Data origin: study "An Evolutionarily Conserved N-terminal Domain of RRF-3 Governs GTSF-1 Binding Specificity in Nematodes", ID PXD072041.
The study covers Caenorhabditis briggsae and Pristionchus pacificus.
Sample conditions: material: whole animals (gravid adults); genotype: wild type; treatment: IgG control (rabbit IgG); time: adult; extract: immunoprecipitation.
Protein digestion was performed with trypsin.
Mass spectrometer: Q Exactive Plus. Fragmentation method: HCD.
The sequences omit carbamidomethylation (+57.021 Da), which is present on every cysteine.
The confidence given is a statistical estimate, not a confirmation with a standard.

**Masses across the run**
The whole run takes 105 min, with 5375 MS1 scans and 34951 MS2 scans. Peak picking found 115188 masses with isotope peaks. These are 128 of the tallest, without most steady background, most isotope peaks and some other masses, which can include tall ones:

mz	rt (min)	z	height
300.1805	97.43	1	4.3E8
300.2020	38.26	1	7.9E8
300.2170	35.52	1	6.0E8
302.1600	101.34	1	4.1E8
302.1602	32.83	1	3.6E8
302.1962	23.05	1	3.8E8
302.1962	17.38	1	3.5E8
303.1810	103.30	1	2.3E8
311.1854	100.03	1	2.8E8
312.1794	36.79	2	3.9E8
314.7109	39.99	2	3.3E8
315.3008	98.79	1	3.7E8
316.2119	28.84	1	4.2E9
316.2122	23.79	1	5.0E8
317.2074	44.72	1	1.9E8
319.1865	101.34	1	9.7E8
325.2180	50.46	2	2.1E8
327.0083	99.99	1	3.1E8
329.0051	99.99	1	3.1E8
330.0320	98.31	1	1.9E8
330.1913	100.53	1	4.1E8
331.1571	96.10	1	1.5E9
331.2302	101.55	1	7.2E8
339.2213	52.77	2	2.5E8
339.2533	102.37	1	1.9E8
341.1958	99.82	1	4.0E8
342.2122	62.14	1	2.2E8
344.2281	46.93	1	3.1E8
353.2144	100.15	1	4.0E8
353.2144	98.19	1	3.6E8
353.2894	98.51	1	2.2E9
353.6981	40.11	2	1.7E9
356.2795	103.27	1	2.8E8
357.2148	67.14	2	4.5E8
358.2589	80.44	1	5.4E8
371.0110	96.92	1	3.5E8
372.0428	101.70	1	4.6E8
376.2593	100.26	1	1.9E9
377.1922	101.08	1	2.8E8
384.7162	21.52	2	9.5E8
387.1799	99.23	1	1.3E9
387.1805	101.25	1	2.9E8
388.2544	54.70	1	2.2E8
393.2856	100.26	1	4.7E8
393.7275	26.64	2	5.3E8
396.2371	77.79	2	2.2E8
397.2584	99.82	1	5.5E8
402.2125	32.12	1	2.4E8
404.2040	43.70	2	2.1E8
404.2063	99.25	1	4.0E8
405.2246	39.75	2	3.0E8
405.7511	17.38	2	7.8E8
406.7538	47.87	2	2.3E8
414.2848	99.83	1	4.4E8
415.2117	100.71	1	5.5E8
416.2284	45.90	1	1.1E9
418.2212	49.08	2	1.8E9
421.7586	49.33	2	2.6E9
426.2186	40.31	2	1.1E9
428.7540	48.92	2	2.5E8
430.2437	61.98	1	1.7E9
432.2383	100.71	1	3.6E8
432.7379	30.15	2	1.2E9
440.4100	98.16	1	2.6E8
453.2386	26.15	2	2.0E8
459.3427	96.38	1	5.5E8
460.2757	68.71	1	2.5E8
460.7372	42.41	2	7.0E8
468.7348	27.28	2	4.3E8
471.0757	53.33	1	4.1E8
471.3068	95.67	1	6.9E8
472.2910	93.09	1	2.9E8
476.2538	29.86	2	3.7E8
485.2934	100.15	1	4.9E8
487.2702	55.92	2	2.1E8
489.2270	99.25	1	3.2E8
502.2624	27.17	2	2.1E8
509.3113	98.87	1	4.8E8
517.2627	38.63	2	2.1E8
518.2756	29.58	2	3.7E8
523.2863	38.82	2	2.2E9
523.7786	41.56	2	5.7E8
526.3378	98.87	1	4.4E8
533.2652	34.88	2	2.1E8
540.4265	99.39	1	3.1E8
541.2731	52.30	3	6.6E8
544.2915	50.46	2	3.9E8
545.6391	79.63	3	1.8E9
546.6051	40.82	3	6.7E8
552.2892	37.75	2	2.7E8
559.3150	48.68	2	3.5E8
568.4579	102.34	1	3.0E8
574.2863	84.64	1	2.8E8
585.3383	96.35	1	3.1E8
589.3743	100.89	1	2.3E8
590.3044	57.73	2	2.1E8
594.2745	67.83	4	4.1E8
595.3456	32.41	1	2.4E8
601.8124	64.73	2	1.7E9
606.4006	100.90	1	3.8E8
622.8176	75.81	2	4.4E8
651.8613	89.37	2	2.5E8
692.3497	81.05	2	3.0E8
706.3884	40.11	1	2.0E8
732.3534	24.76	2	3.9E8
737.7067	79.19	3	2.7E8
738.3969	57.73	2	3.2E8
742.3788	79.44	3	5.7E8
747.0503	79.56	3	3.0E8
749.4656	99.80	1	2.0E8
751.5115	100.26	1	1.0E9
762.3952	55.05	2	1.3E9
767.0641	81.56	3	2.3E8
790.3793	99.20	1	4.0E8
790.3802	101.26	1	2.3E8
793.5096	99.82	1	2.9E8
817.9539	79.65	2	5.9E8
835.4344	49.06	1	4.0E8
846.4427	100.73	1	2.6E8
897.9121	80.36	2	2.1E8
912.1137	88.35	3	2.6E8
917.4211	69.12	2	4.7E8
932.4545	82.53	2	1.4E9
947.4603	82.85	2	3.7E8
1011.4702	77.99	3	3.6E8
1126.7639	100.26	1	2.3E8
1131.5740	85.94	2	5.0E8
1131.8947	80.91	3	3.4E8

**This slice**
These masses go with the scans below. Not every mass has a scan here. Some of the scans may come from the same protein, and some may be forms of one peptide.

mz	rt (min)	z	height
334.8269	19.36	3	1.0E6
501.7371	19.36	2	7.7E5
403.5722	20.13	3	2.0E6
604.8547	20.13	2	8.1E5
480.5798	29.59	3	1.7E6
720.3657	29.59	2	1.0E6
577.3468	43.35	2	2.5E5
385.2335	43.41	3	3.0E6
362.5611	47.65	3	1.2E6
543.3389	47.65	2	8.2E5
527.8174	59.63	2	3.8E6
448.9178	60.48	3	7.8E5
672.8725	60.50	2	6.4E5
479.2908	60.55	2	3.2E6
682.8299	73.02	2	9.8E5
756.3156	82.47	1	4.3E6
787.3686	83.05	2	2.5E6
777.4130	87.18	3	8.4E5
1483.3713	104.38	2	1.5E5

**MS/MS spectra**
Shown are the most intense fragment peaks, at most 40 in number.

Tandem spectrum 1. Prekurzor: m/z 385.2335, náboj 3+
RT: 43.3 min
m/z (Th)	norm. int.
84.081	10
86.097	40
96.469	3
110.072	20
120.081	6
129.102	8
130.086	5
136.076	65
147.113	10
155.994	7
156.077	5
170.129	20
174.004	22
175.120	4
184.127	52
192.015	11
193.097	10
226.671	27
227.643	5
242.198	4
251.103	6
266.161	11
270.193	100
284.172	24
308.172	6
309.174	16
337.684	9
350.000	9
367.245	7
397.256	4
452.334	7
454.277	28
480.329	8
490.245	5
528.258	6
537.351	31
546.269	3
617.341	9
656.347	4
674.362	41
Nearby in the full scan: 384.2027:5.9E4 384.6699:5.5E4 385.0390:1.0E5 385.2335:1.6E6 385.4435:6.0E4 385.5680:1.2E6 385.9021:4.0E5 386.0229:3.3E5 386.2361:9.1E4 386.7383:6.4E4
Call: RLPIGYGIHK [very high, 99%]
Protein: Eef-1B.2 (WBGene00098222, A0A2A6C6J8, Pristionchus pacificus)
Labelled peaks:
147.11: y1 +K
284.17: y2 +H
397.26: y3 +I
454.28: y4 +G
227.64: y4(2+)
617.34: y5 +Y
309.17: y5(2+)
674.36: y6 +G
337.68: y6(2+)
270.19: b2 +RL
367.25: b3 +P
184.13: b3(2+)
480.33: b4 +I
537.35: b5 +G
129.10: y1-18
130.09: y1-17
266.16: y2-18
175.12: b3-18(2+)
242.20: a2
452.33: a4
308.17: GIH internal
84.08: imm(K-17)
86.10: imm(L/I)
110.07: imm(H)
136.08: imm(Y)

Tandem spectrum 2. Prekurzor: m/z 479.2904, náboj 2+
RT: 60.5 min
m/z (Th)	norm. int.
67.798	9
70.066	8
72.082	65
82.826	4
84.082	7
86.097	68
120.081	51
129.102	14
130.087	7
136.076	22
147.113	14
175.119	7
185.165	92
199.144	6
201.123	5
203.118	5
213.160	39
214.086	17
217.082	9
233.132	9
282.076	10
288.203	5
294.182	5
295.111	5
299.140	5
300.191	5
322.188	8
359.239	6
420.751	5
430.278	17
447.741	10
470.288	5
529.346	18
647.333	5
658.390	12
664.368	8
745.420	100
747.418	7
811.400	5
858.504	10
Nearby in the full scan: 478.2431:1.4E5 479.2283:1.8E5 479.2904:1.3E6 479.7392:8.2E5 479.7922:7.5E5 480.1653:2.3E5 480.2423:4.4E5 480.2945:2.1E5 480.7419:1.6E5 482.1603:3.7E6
Call: VLSEVAALR [very high, 99%]
Protein: Eef-1B.2 (WBGene00098222, A0A2A6C6J8, Pristionchus pacificus)
Labelled peaks:
175.12: y1 +R
288.20: y2 +L
359.24: y3 +A
430.28: y4 +A
529.35: y5 +V
658.39: y6 +E
745.42: y7 +S
858.50: y8 +L
213.16: b2 +VL
300.19: b3 +S
420.75: y8-18(2+)
185.17: a2
470.29: prec-18(2+)
201.12: LS internal
217.08: SE internal
72.08: imm(V)
86.10: imm(L/I)

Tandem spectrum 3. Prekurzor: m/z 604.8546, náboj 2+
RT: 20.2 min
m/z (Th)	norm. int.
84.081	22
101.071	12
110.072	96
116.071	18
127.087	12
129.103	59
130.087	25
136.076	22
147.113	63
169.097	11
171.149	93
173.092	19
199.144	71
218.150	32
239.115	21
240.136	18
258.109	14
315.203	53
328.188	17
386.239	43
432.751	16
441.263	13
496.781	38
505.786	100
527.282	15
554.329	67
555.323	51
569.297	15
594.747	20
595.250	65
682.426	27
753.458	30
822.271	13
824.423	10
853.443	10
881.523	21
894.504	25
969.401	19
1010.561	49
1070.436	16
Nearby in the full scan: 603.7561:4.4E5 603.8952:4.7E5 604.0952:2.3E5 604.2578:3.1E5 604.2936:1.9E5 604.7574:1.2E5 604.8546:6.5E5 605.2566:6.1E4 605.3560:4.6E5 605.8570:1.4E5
Call: VVEQAKPAAPAK [very high, 99%]
Protein: Vgln-1 (WBGene00273756, A0A2A6B6I8, Pristionchus pacificus)
Labelled peaks:
147.11: y1 +K
218.15: y2 +A
315.20: y3 +P
386.24: y4 +A
554.33: y6 +PA
682.43: y7 +K
753.46: y8 +A
881.52: y9 +Q
441.26: y9(2+)
1010.56: y10 +E
505.79: y10(2+)
555.32: y11(2+) +V
199.14: b2 +VV
328.19: b3 +E
527.28: b5 +QA
894.50: b9
129.10: y1-18
130.09: y1-17
432.75: y9-17(2+)
496.78: y10-18(2+)
171.15: a2
169.10: PA internal
240.14: PAA internal
258.11: EQ internal
84.08: imm(K-17)
101.07: imm(Q)

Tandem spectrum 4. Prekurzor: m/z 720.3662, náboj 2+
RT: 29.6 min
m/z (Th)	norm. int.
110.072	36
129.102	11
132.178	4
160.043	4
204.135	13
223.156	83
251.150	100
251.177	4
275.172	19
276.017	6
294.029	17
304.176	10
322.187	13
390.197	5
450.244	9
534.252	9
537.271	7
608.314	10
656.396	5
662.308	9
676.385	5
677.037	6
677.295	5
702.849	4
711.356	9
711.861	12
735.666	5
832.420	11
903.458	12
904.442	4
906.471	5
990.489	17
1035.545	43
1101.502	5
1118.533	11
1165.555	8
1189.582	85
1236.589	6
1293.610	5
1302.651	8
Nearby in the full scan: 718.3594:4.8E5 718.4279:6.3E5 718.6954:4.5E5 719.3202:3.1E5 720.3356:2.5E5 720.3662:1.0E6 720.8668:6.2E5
Call: HIAQSALGGAGSDAGK [very high, 99%]
Protein: Eef-1B.2 (WBGene00098222, A0A2A6C6J8, Pristionchus pacificus)
Labelled peaks:
204.14: y2 +GK
275.17: y3 +A
390.20: y4 +D
534.25: y6 +GS
662.31: y8 +GA
832.42: y10 +LG
903.46: y11 +A
990.49: y12 +S
1118.53: y13 +Q
1189.58: y14 +A
1302.65: y15 +I
251.15: b2 +HI
322.19: b3 +A
450.24: b4 +Q
537.27: b5 +S
608.31: b6 +A
906.47: b10
1165.56: b13 +GSD
1236.59: b14 +A
1293.61: b15 +G
129.10: y1-18
1101.50: y13-17
304.18: b3-18
223.16: a2
711.36: prec-18(2+)
711.86: prec-17(2+)
110.07: imm(H)

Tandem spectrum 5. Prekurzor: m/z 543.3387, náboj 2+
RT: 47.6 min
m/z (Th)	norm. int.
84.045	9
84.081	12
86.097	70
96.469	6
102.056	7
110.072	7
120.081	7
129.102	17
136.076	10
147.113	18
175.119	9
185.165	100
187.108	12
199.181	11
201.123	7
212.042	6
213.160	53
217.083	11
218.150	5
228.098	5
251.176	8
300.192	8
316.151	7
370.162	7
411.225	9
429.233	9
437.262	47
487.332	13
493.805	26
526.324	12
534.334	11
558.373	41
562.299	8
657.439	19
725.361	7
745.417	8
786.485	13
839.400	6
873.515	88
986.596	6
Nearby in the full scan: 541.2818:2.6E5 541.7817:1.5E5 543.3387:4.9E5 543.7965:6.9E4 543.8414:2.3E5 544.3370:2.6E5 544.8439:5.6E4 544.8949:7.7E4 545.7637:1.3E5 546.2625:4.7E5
Relative to scan 2, this peptide measures about 128.10 Da heavier. Recurring here: that scan's b2 and b3. Moved by the same mass: that scan's y3 to 487.33 (y4 here), y4 to 558.37 (y5 here), y5 to 657.44 (y6 here), y6 to 786.49 (y7 here), y7 to 873.52 (y8 here).
Call: VLSEVAALRK [very high, 99%]
Protein: Eef-1B.2 (WBGene00098222, A0A2A6C6J8, Pristionchus pacificus)
Labelled peaks:
147.11: y1 +K
487.33: y4 +ALR
558.37: y5 +A
657.44: y6 +V
786.49: y7 +E
873.52: y8 +S
437.26: y8(2+)
986.60: y9 +L
493.81: y9(2+)
213.16: b2 +VL
300.19: b3 +S
429.23: b4 +E
129.10: y1-18
411.23: b4-18
185.17: a2
534.33: prec-18(2+)
201.12: LS internal
217.08: SE internal
316.15: SEV internal
84.05: imm(E-18)
84.08: imm(K-17)
86.10: imm(L/I)
102.06: imm(E)

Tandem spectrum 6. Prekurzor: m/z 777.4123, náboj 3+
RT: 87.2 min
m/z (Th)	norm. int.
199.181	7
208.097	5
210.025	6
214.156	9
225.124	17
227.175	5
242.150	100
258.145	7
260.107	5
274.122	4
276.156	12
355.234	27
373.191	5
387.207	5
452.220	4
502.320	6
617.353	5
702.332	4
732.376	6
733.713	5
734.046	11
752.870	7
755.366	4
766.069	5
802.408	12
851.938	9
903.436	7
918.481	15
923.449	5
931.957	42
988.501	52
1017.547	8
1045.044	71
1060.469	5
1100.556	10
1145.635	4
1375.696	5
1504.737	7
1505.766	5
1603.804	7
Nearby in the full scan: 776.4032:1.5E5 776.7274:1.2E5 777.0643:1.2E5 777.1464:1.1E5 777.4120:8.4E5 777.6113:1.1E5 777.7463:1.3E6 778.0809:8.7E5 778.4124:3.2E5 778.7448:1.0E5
Call: LQIICVVEDDKVSVDDLIEK [very high, 99%]
Protein: Eef-1B.2 (WBGene00098222, A0A2A6C6J8, Pristionchus pacificus)
Labelled peaks:
276.16: y2 +EK
502.32: y4 +LI
617.35: y5 +D
732.38: y6 +D
918.48: y8 +SV
1017.55: y9 +V
1145.64: y10 +K
1375.70: y12 +DD
1504.74: y13 +E
752.87: y13(2+)
1603.80: y14 +V
802.41: y14(2+)
851.94: y15(2+) +V
931.96: y16(2+) +C
988.50: y17(2+) +I
1045.04: y18(2+) +I
242.15: b2 +LQ
355.23: b3 +I
258.15: y2-18
923.45: y16-17(2+)
1100.56: y19-17(2+)
225.12: b2-17
214.16: a2
199.18: II-28 internal
227.18: II internal
260.11: CV internal
274.12: IC internal
373.19: ICV internal
387.21: IIC internal

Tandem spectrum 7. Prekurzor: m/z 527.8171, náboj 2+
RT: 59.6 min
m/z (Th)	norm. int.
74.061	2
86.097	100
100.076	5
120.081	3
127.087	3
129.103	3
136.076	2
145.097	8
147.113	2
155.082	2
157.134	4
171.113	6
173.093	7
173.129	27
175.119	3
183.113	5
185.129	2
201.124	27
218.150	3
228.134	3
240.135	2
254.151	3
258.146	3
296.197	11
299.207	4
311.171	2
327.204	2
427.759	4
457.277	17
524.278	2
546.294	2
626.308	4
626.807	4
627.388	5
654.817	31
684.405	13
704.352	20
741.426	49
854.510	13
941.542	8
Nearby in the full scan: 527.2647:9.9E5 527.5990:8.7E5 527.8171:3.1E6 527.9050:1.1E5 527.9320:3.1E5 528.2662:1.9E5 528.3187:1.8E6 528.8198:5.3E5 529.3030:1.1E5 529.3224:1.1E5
Call: LSLGGVAPAAAK [very high, 99%]
Protein: Eef-1B.2 (WBGene00098222, A0A2A6C6J8, Pristionchus pacificus)
Labelled peaks:
147.11: y1 +K
218.15: y2 +A
457.28: y5 +PAA
627.39: y7 +VA
684.41: y8 +G
741.43: y9 +G
854.51: y10 +L
427.76: y10(2+)
941.54: y11 +S
201.12: b2 +LS
129.10: y1-18
183.11: b2-18
296.20: b3-18
173.13: a2
171.11: LG internal
228.13: LGG internal
240.14: APA internal
258.15: SLG internal
311.17: APAA internal
327.20: LGGV internal
86.10: imm(L/I)

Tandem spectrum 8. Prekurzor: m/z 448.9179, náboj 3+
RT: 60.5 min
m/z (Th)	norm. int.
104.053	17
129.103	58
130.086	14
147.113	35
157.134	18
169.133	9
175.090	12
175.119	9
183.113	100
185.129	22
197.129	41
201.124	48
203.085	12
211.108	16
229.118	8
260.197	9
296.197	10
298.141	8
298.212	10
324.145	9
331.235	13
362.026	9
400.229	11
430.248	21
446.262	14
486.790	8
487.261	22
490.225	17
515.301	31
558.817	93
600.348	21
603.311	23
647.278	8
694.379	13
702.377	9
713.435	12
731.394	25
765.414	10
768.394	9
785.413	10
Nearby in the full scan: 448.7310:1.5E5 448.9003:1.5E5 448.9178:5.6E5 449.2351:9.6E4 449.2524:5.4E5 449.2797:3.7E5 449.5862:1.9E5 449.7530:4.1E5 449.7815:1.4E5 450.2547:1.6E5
Call: EVSGLKGDLDAIK [very high, 99%]
Protein: Eef-1B.2 (WBGene00098222, A0A2A6C6J8, Pristionchus pacificus)
Labelled peaks:
147.11: y1 +K
260.20: y2 +I
331.24: y3 +A
446.26: y4 +D
731.39: y7 +GDL
430.25: y8(2+) +K
486.79: y9(2+) +L
515.30: y10(2+) +G
558.82: y11(2+) +S
229.12: b2 +EV
129.10: y1-18
130.09: y1-17
211.11: b2-18
298.14: b3-18
768.39: b8-18
201.12: a2
157.13: AI-28 internal
185.13: AI internal

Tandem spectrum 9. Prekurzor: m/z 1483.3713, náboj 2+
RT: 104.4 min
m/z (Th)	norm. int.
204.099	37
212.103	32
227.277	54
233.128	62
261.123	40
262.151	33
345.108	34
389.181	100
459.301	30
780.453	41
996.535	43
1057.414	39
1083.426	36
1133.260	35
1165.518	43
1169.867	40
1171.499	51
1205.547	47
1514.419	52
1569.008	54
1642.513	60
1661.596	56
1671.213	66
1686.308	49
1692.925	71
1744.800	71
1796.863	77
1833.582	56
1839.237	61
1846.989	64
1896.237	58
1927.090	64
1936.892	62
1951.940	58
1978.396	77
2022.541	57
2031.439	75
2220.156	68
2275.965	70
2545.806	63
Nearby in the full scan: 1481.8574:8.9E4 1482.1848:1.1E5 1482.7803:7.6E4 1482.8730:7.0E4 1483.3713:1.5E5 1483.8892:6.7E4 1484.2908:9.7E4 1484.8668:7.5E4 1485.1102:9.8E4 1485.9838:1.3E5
Call: no confident match

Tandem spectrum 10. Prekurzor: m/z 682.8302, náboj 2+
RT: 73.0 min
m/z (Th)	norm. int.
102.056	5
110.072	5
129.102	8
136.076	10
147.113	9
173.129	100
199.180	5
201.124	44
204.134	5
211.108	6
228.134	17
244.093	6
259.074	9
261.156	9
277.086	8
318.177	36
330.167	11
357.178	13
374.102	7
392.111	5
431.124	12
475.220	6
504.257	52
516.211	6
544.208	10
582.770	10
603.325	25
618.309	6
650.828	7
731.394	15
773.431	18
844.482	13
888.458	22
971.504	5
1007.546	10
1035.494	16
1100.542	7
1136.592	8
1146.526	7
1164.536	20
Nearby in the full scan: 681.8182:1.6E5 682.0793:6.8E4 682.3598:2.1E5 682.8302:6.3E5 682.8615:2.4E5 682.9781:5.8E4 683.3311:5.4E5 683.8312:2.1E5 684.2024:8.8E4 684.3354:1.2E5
Call: SIEM[Oxidation]DGLVWGGGK [very high, 99%]
Protein: Eef-1B.2 (WBGene00098222, A0A2A6C6J8, Pristionchus pacificus)
Labelled peaks:
147.11: y1 +K
204.13: y2 +G
261.16: y3 +G
318.18: y4 +G
504.26: y5 +W
603.33: y6 +V
773.43: y8 +GL
888.46: y9 +D
1035.49: y10 +M[Oxidation]
1164.54: y11 +E
582.77: y11(2+)
201.12: b2 +SI
330.17: b3 +E
129.10: y1-18
1100.54: y11-64
1146.53: y11-18
173.13: a2
650.83: prec-64(2+)
259.07: EM[Oxidation]-18 internal
277.09: EM[Oxidation] internal
374.10: EM[Oxidation]D-18 internal
392.11: EM[Oxidation]D internal
102.06: imm(E)

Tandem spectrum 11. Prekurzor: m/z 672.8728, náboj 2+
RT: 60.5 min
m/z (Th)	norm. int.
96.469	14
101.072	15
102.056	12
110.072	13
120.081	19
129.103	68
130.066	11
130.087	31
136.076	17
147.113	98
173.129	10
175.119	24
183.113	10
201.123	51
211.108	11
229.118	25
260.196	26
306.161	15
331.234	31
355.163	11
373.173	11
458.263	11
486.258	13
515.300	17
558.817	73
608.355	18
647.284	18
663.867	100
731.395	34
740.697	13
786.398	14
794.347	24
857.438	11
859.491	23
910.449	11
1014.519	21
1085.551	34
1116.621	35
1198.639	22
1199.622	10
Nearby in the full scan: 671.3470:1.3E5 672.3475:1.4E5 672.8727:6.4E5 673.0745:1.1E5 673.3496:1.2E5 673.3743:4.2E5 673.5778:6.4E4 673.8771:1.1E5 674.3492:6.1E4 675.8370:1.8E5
Same neutral mass as scan 8, at another charge and at about the same time. Recurring here: that scan's b2, y1, y2, y3, y7, y10(2+) and y11(2+).
Call: EVSGLKGDLDAIK [very high, 99%]
Protein: Eef-1B.2 (WBGene00098222, A0A2A6C6J8, Pristionchus pacificus)
Labelled peaks:
147.11: y1 +K
260.20: y2 +I
331.23: y3 +A
731.40: y7
859.49: y8 +K
515.30: y10(2+) +GL
1116.62: y11 +S
558.82: y11(2+)
608.36: y12(2+) +V
229.12: b2 +EV
373.17: b4 +SG
486.26: b5 +L
786.40: b8 +KGD
1014.52: b10 +LD
1085.55: b11 +A
1198.64: b12 +I
129.10: y1-18
130.09: y1-17
211.11: b2-18
355.16: b4-18
102.06: a1
201.12: a2
458.26: a5
663.87: prec-18(2+)

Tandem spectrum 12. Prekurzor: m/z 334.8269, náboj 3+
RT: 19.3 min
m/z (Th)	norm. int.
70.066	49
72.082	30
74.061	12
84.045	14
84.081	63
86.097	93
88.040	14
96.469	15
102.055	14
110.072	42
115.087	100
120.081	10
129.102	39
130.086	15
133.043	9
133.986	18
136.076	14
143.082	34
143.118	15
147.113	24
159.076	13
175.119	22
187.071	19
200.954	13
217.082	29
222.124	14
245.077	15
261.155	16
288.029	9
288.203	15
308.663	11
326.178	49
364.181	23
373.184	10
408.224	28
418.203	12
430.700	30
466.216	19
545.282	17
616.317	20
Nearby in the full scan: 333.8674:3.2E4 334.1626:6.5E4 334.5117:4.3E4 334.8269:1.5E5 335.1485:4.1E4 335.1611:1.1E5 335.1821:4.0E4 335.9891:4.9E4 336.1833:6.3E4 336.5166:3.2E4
Call: AADEAHFGGK [very high, 99%]
Protein: Eef-1B.2 (WBGene00098222, A0A2A6C6J8, Pristionchus pacificus)
Labelled peaks:
147.11: y1 +K
74.06: y1(2+)
261.16: y3 +GG
408.22: y4 +F
545.28: y5 +H
616.32: y6 +A
308.66: y6(2+)
373.18: y7(2+) +E
430.70: y8(2+) +D
466.22: y9(2+) +A
143.08: b2 +AA
129.10: y1-18
130.09: y1-17
364.18: y7-18(2+)
115.09: a2
159.08: AD-28 internal
187.07: AD internal
217.08: DE-28 internal
245.08: DE internal
84.05: imm(E-18)
84.08: imm(K-17)
88.04: imm(D)
102.06: imm(E)
110.07: imm(H)
120.08: imm(F)

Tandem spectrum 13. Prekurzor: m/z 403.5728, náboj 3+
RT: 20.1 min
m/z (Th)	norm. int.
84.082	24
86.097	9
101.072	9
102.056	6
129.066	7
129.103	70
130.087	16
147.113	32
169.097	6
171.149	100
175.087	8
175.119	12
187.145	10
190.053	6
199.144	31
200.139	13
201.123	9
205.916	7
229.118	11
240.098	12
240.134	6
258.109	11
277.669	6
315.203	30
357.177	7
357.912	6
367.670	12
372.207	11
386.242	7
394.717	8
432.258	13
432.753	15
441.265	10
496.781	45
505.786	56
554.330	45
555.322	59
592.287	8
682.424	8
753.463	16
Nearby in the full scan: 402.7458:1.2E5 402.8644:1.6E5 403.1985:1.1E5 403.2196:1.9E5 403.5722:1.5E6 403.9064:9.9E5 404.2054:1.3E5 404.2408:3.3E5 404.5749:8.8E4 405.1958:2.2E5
The same neutral mass as scan 3, in a different charge state and at about the same time. Shared peaks include that scan's y3, y4, y6, y7, y8, y9(2+), y10(2+) and y11(2+).
Call: VVEQAKPAAPAK [very high, 99%]
Protein: Vgln-1 (WBGene00273756, A0A2A6B6I8, Pristionchus pacificus)
Labelled peaks:
147.11: y1 +K
315.20: y3 +PA
386.24: y4 +A
554.33: y6 +PA
277.67: y6(2+)
682.42: y7 +K
753.46: y8 +A
441.27: y9(2+) +Q
505.79: y10(2+) +E
555.32: y11(2+) +V
199.14: b2 +VV
129.10: y1-18
130.09: y1-17
200.14: y2-18
201.12: y2-17
432.75: y9-17(2+)
496.78: y10-18(2+)
171.15: a2
169.10: PA internal
229.12: VE internal
240.10: EQ-18 internal
240.13: PAA internal
258.11: EQ internal
357.18: VEQ internal
84.08: imm(K-17)
101.07: imm(Q)
102.06: imm(E)

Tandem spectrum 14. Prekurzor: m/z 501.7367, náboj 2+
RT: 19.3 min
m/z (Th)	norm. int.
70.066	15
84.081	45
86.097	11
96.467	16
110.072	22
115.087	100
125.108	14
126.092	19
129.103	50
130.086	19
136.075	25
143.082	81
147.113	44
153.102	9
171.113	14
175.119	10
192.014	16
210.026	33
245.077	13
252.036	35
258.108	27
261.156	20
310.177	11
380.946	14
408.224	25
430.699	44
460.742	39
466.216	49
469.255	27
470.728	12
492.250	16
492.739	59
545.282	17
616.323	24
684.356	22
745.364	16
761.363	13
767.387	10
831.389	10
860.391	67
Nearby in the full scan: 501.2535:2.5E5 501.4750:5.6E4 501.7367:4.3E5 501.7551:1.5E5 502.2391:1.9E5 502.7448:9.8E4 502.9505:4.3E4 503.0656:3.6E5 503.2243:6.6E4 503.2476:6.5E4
Same neutral mass as scan 12, at another charge and at about the same time. Shared peaks include scan 12's b2, y1, y3, y4, y5, y6, y8(2+) and y9(2+).
Call: AADEAHFGGK [very high, 99%]
Protein: Eef-1B.2 (WBGene00098222, A0A2A6C6J8, Pristionchus pacificus)
Labelled peaks:
147.11: y1 +K
261.16: y3 +GG
408.22: y4 +F
545.28: y5 +H
616.32: y6 +A
745.36: y7 +E
860.39: y8 +D
430.70: y8(2+)
466.22: y9(2+) +A
143.08: b2 +AA
258.11: b3 +D
129.10: y1-18
130.09: y1-17
115.09: a2
245.08: DE internal
84.08: imm(K-17)
110.07: imm(H)

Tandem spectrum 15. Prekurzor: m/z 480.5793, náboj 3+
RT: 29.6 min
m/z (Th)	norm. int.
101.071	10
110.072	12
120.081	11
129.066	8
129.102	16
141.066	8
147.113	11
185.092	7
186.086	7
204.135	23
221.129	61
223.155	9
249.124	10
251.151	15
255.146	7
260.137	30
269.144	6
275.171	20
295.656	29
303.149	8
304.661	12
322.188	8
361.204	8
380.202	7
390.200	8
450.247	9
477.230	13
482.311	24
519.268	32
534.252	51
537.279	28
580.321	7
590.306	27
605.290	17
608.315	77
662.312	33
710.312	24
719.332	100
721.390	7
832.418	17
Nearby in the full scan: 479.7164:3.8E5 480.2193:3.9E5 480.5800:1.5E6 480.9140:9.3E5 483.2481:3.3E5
The same neutral mass as scan 4, at another charge and at about the same time. The peaks in common include that scan's b5, b6, y2, y3, y4, y6, y8 and y10.
Call: HIAQSALGGAGSDAGK [very high, 99%]
Protein: Eef-1B.2 (WBGene00098222, A0A2A6C6J8, Pristionchus pacificus)
Labelled peaks:
147.11: y1 +K
204.14: y2 +G
275.17: y3 +A
390.20: y4 +D
477.23: y5 +S
534.25: y6 +G
605.29: y7 +A
303.15: y7(2+)
662.31: y8 +G
719.33: y9 +G
832.42: y10 +L
251.15: b2 +HI
322.19: b3 +A
450.25: b4 +Q
537.28: b5 +S
269.14: b5(2+)
608.32: b6 +A
304.66: b6(2+)
361.20: b7(2+) +L
129.10: y1-18
519.27: b5-18
260.14: b5-18(2+)
590.31: b6-18
295.66: b6-18(2+)
223.16: a2
580.32: a6
129.07: GA internal
186.09: GGA internal
101.07: imm(Q)
110.07: imm(H)

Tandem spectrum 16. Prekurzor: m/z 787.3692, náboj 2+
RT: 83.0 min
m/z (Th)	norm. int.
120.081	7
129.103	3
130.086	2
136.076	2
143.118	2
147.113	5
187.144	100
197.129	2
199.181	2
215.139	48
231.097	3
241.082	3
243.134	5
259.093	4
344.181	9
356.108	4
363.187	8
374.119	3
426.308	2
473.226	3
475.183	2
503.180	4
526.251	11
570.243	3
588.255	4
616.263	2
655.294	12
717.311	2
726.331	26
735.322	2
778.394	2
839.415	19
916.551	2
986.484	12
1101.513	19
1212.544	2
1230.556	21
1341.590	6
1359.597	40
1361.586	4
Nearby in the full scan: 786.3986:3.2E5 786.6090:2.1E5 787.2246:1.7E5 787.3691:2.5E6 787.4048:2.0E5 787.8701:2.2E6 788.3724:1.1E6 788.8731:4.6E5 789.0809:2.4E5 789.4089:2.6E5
Call: TLEEDFLAEYSEK [very high, 99%]
Protein: Vgln-1 (WBGene00273756, A0A2A6B6I8, Pristionchus pacificus)
Labelled peaks:
147.11: y1 +K
363.19: y3 +SE
526.25: y4 +Y
655.29: y5 +E
726.33: y6 +A
839.42: y7 +L
986.48: y8 +F
1101.51: y9 +D
1230.56: y10 +E
1359.60: y11 +E
215.14: b2 +TL
344.18: b3 +E
473.23: b4 +E
588.26: b5 +D
735.32: b6 +F
129.10: y1-18
130.09: y1-17
1212.54: y10-18
1341.59: y11-18
197.13: b2-18
570.24: b5-18
717.31: b6-18
187.14: a2
231.10: EE-28 internal
241.08: EE-18 internal
243.13: LE internal
259.09: EE internal
356.11: EED-18 internal
374.12: EED internal
120.08: imm(F)
136.08: imm(Y)

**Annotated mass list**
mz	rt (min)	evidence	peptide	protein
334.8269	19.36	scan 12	AADEAHFGGK	Eef-1B.2 (A0A2A6C6J8)
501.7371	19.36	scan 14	AADEAHFGGK	Eef-1B.2 (A0A2A6C6J8)
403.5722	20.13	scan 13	VVEQAKPAAPAK	Vgln-1 (A0A2A6B6I8)
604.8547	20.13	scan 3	VVEQAKPAAPAK	Vgln-1 (A0A2A6B6I8)
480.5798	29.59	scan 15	HIAQSALGGAGSDAGK	Eef-1B.2 (A0A2A6C6J8)
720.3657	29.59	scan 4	HIAQSALGGAGSDAGK	Eef-1B.2 (A0A2A6C6J8)
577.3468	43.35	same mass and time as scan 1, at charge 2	RLPIGYGIHK	Eef-1B.2 (A0A2A6C6J8)
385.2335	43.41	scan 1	RLPIGYGIHK	Eef-1B.2 (A0A2A6C6J8)
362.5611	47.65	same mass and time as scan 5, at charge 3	VLSEVAALRK	Eef-1B.2 (A0A2A6C6J8)
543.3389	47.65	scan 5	VLSEVAALRK	Eef-1B.2 (A0A2A6C6J8)
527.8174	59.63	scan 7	LSLGGVAPAAAK	Eef-1B.2 (A0A2A6C6J8)
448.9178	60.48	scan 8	EVSGLKGDLDAIK	Eef-1B.2 (A0A2A6C6J8)
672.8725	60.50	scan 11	EVSGLKGDLDAIK	Eef-1B.2 (A0A2A6C6J8)
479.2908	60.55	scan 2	VLSEVAALR	Eef-1B.2 (A0A2A6C6J8)
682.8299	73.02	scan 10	SIEM[Oxidation]DGLVWGGGK	Eef-1B.2 (A0A2A6C6J8)
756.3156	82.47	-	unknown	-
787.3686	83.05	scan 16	TLEEDFLAEYSEK	Vgln-1 (A0A2A6B6I8)
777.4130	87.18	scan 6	LQIICVVEDDKVSVDDLIEK	Eef-1B.2 (A0A2A6C6J8)
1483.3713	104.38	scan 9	unknown	-

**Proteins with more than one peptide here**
- Scans 1, 2, 4, 5, 6, 7, 8, 10, 11, 12, 14 and 15: 9 peptides of Eef-1B.2 (WBGene00098222, A0A2A6C6J8, Pristionchus pacificus). These scans cover residues 21-30, 60-98, 104-115 and 556-598 of its 618 residues.
- Scans 3, 13 and 16: 2 peptides of Vgln-1 (WBGene00273756, A0A2A6B6I8, Pristionchus pacificus). These scans cover residues 1152-1164 and 1172-1183 of its 1225 residues.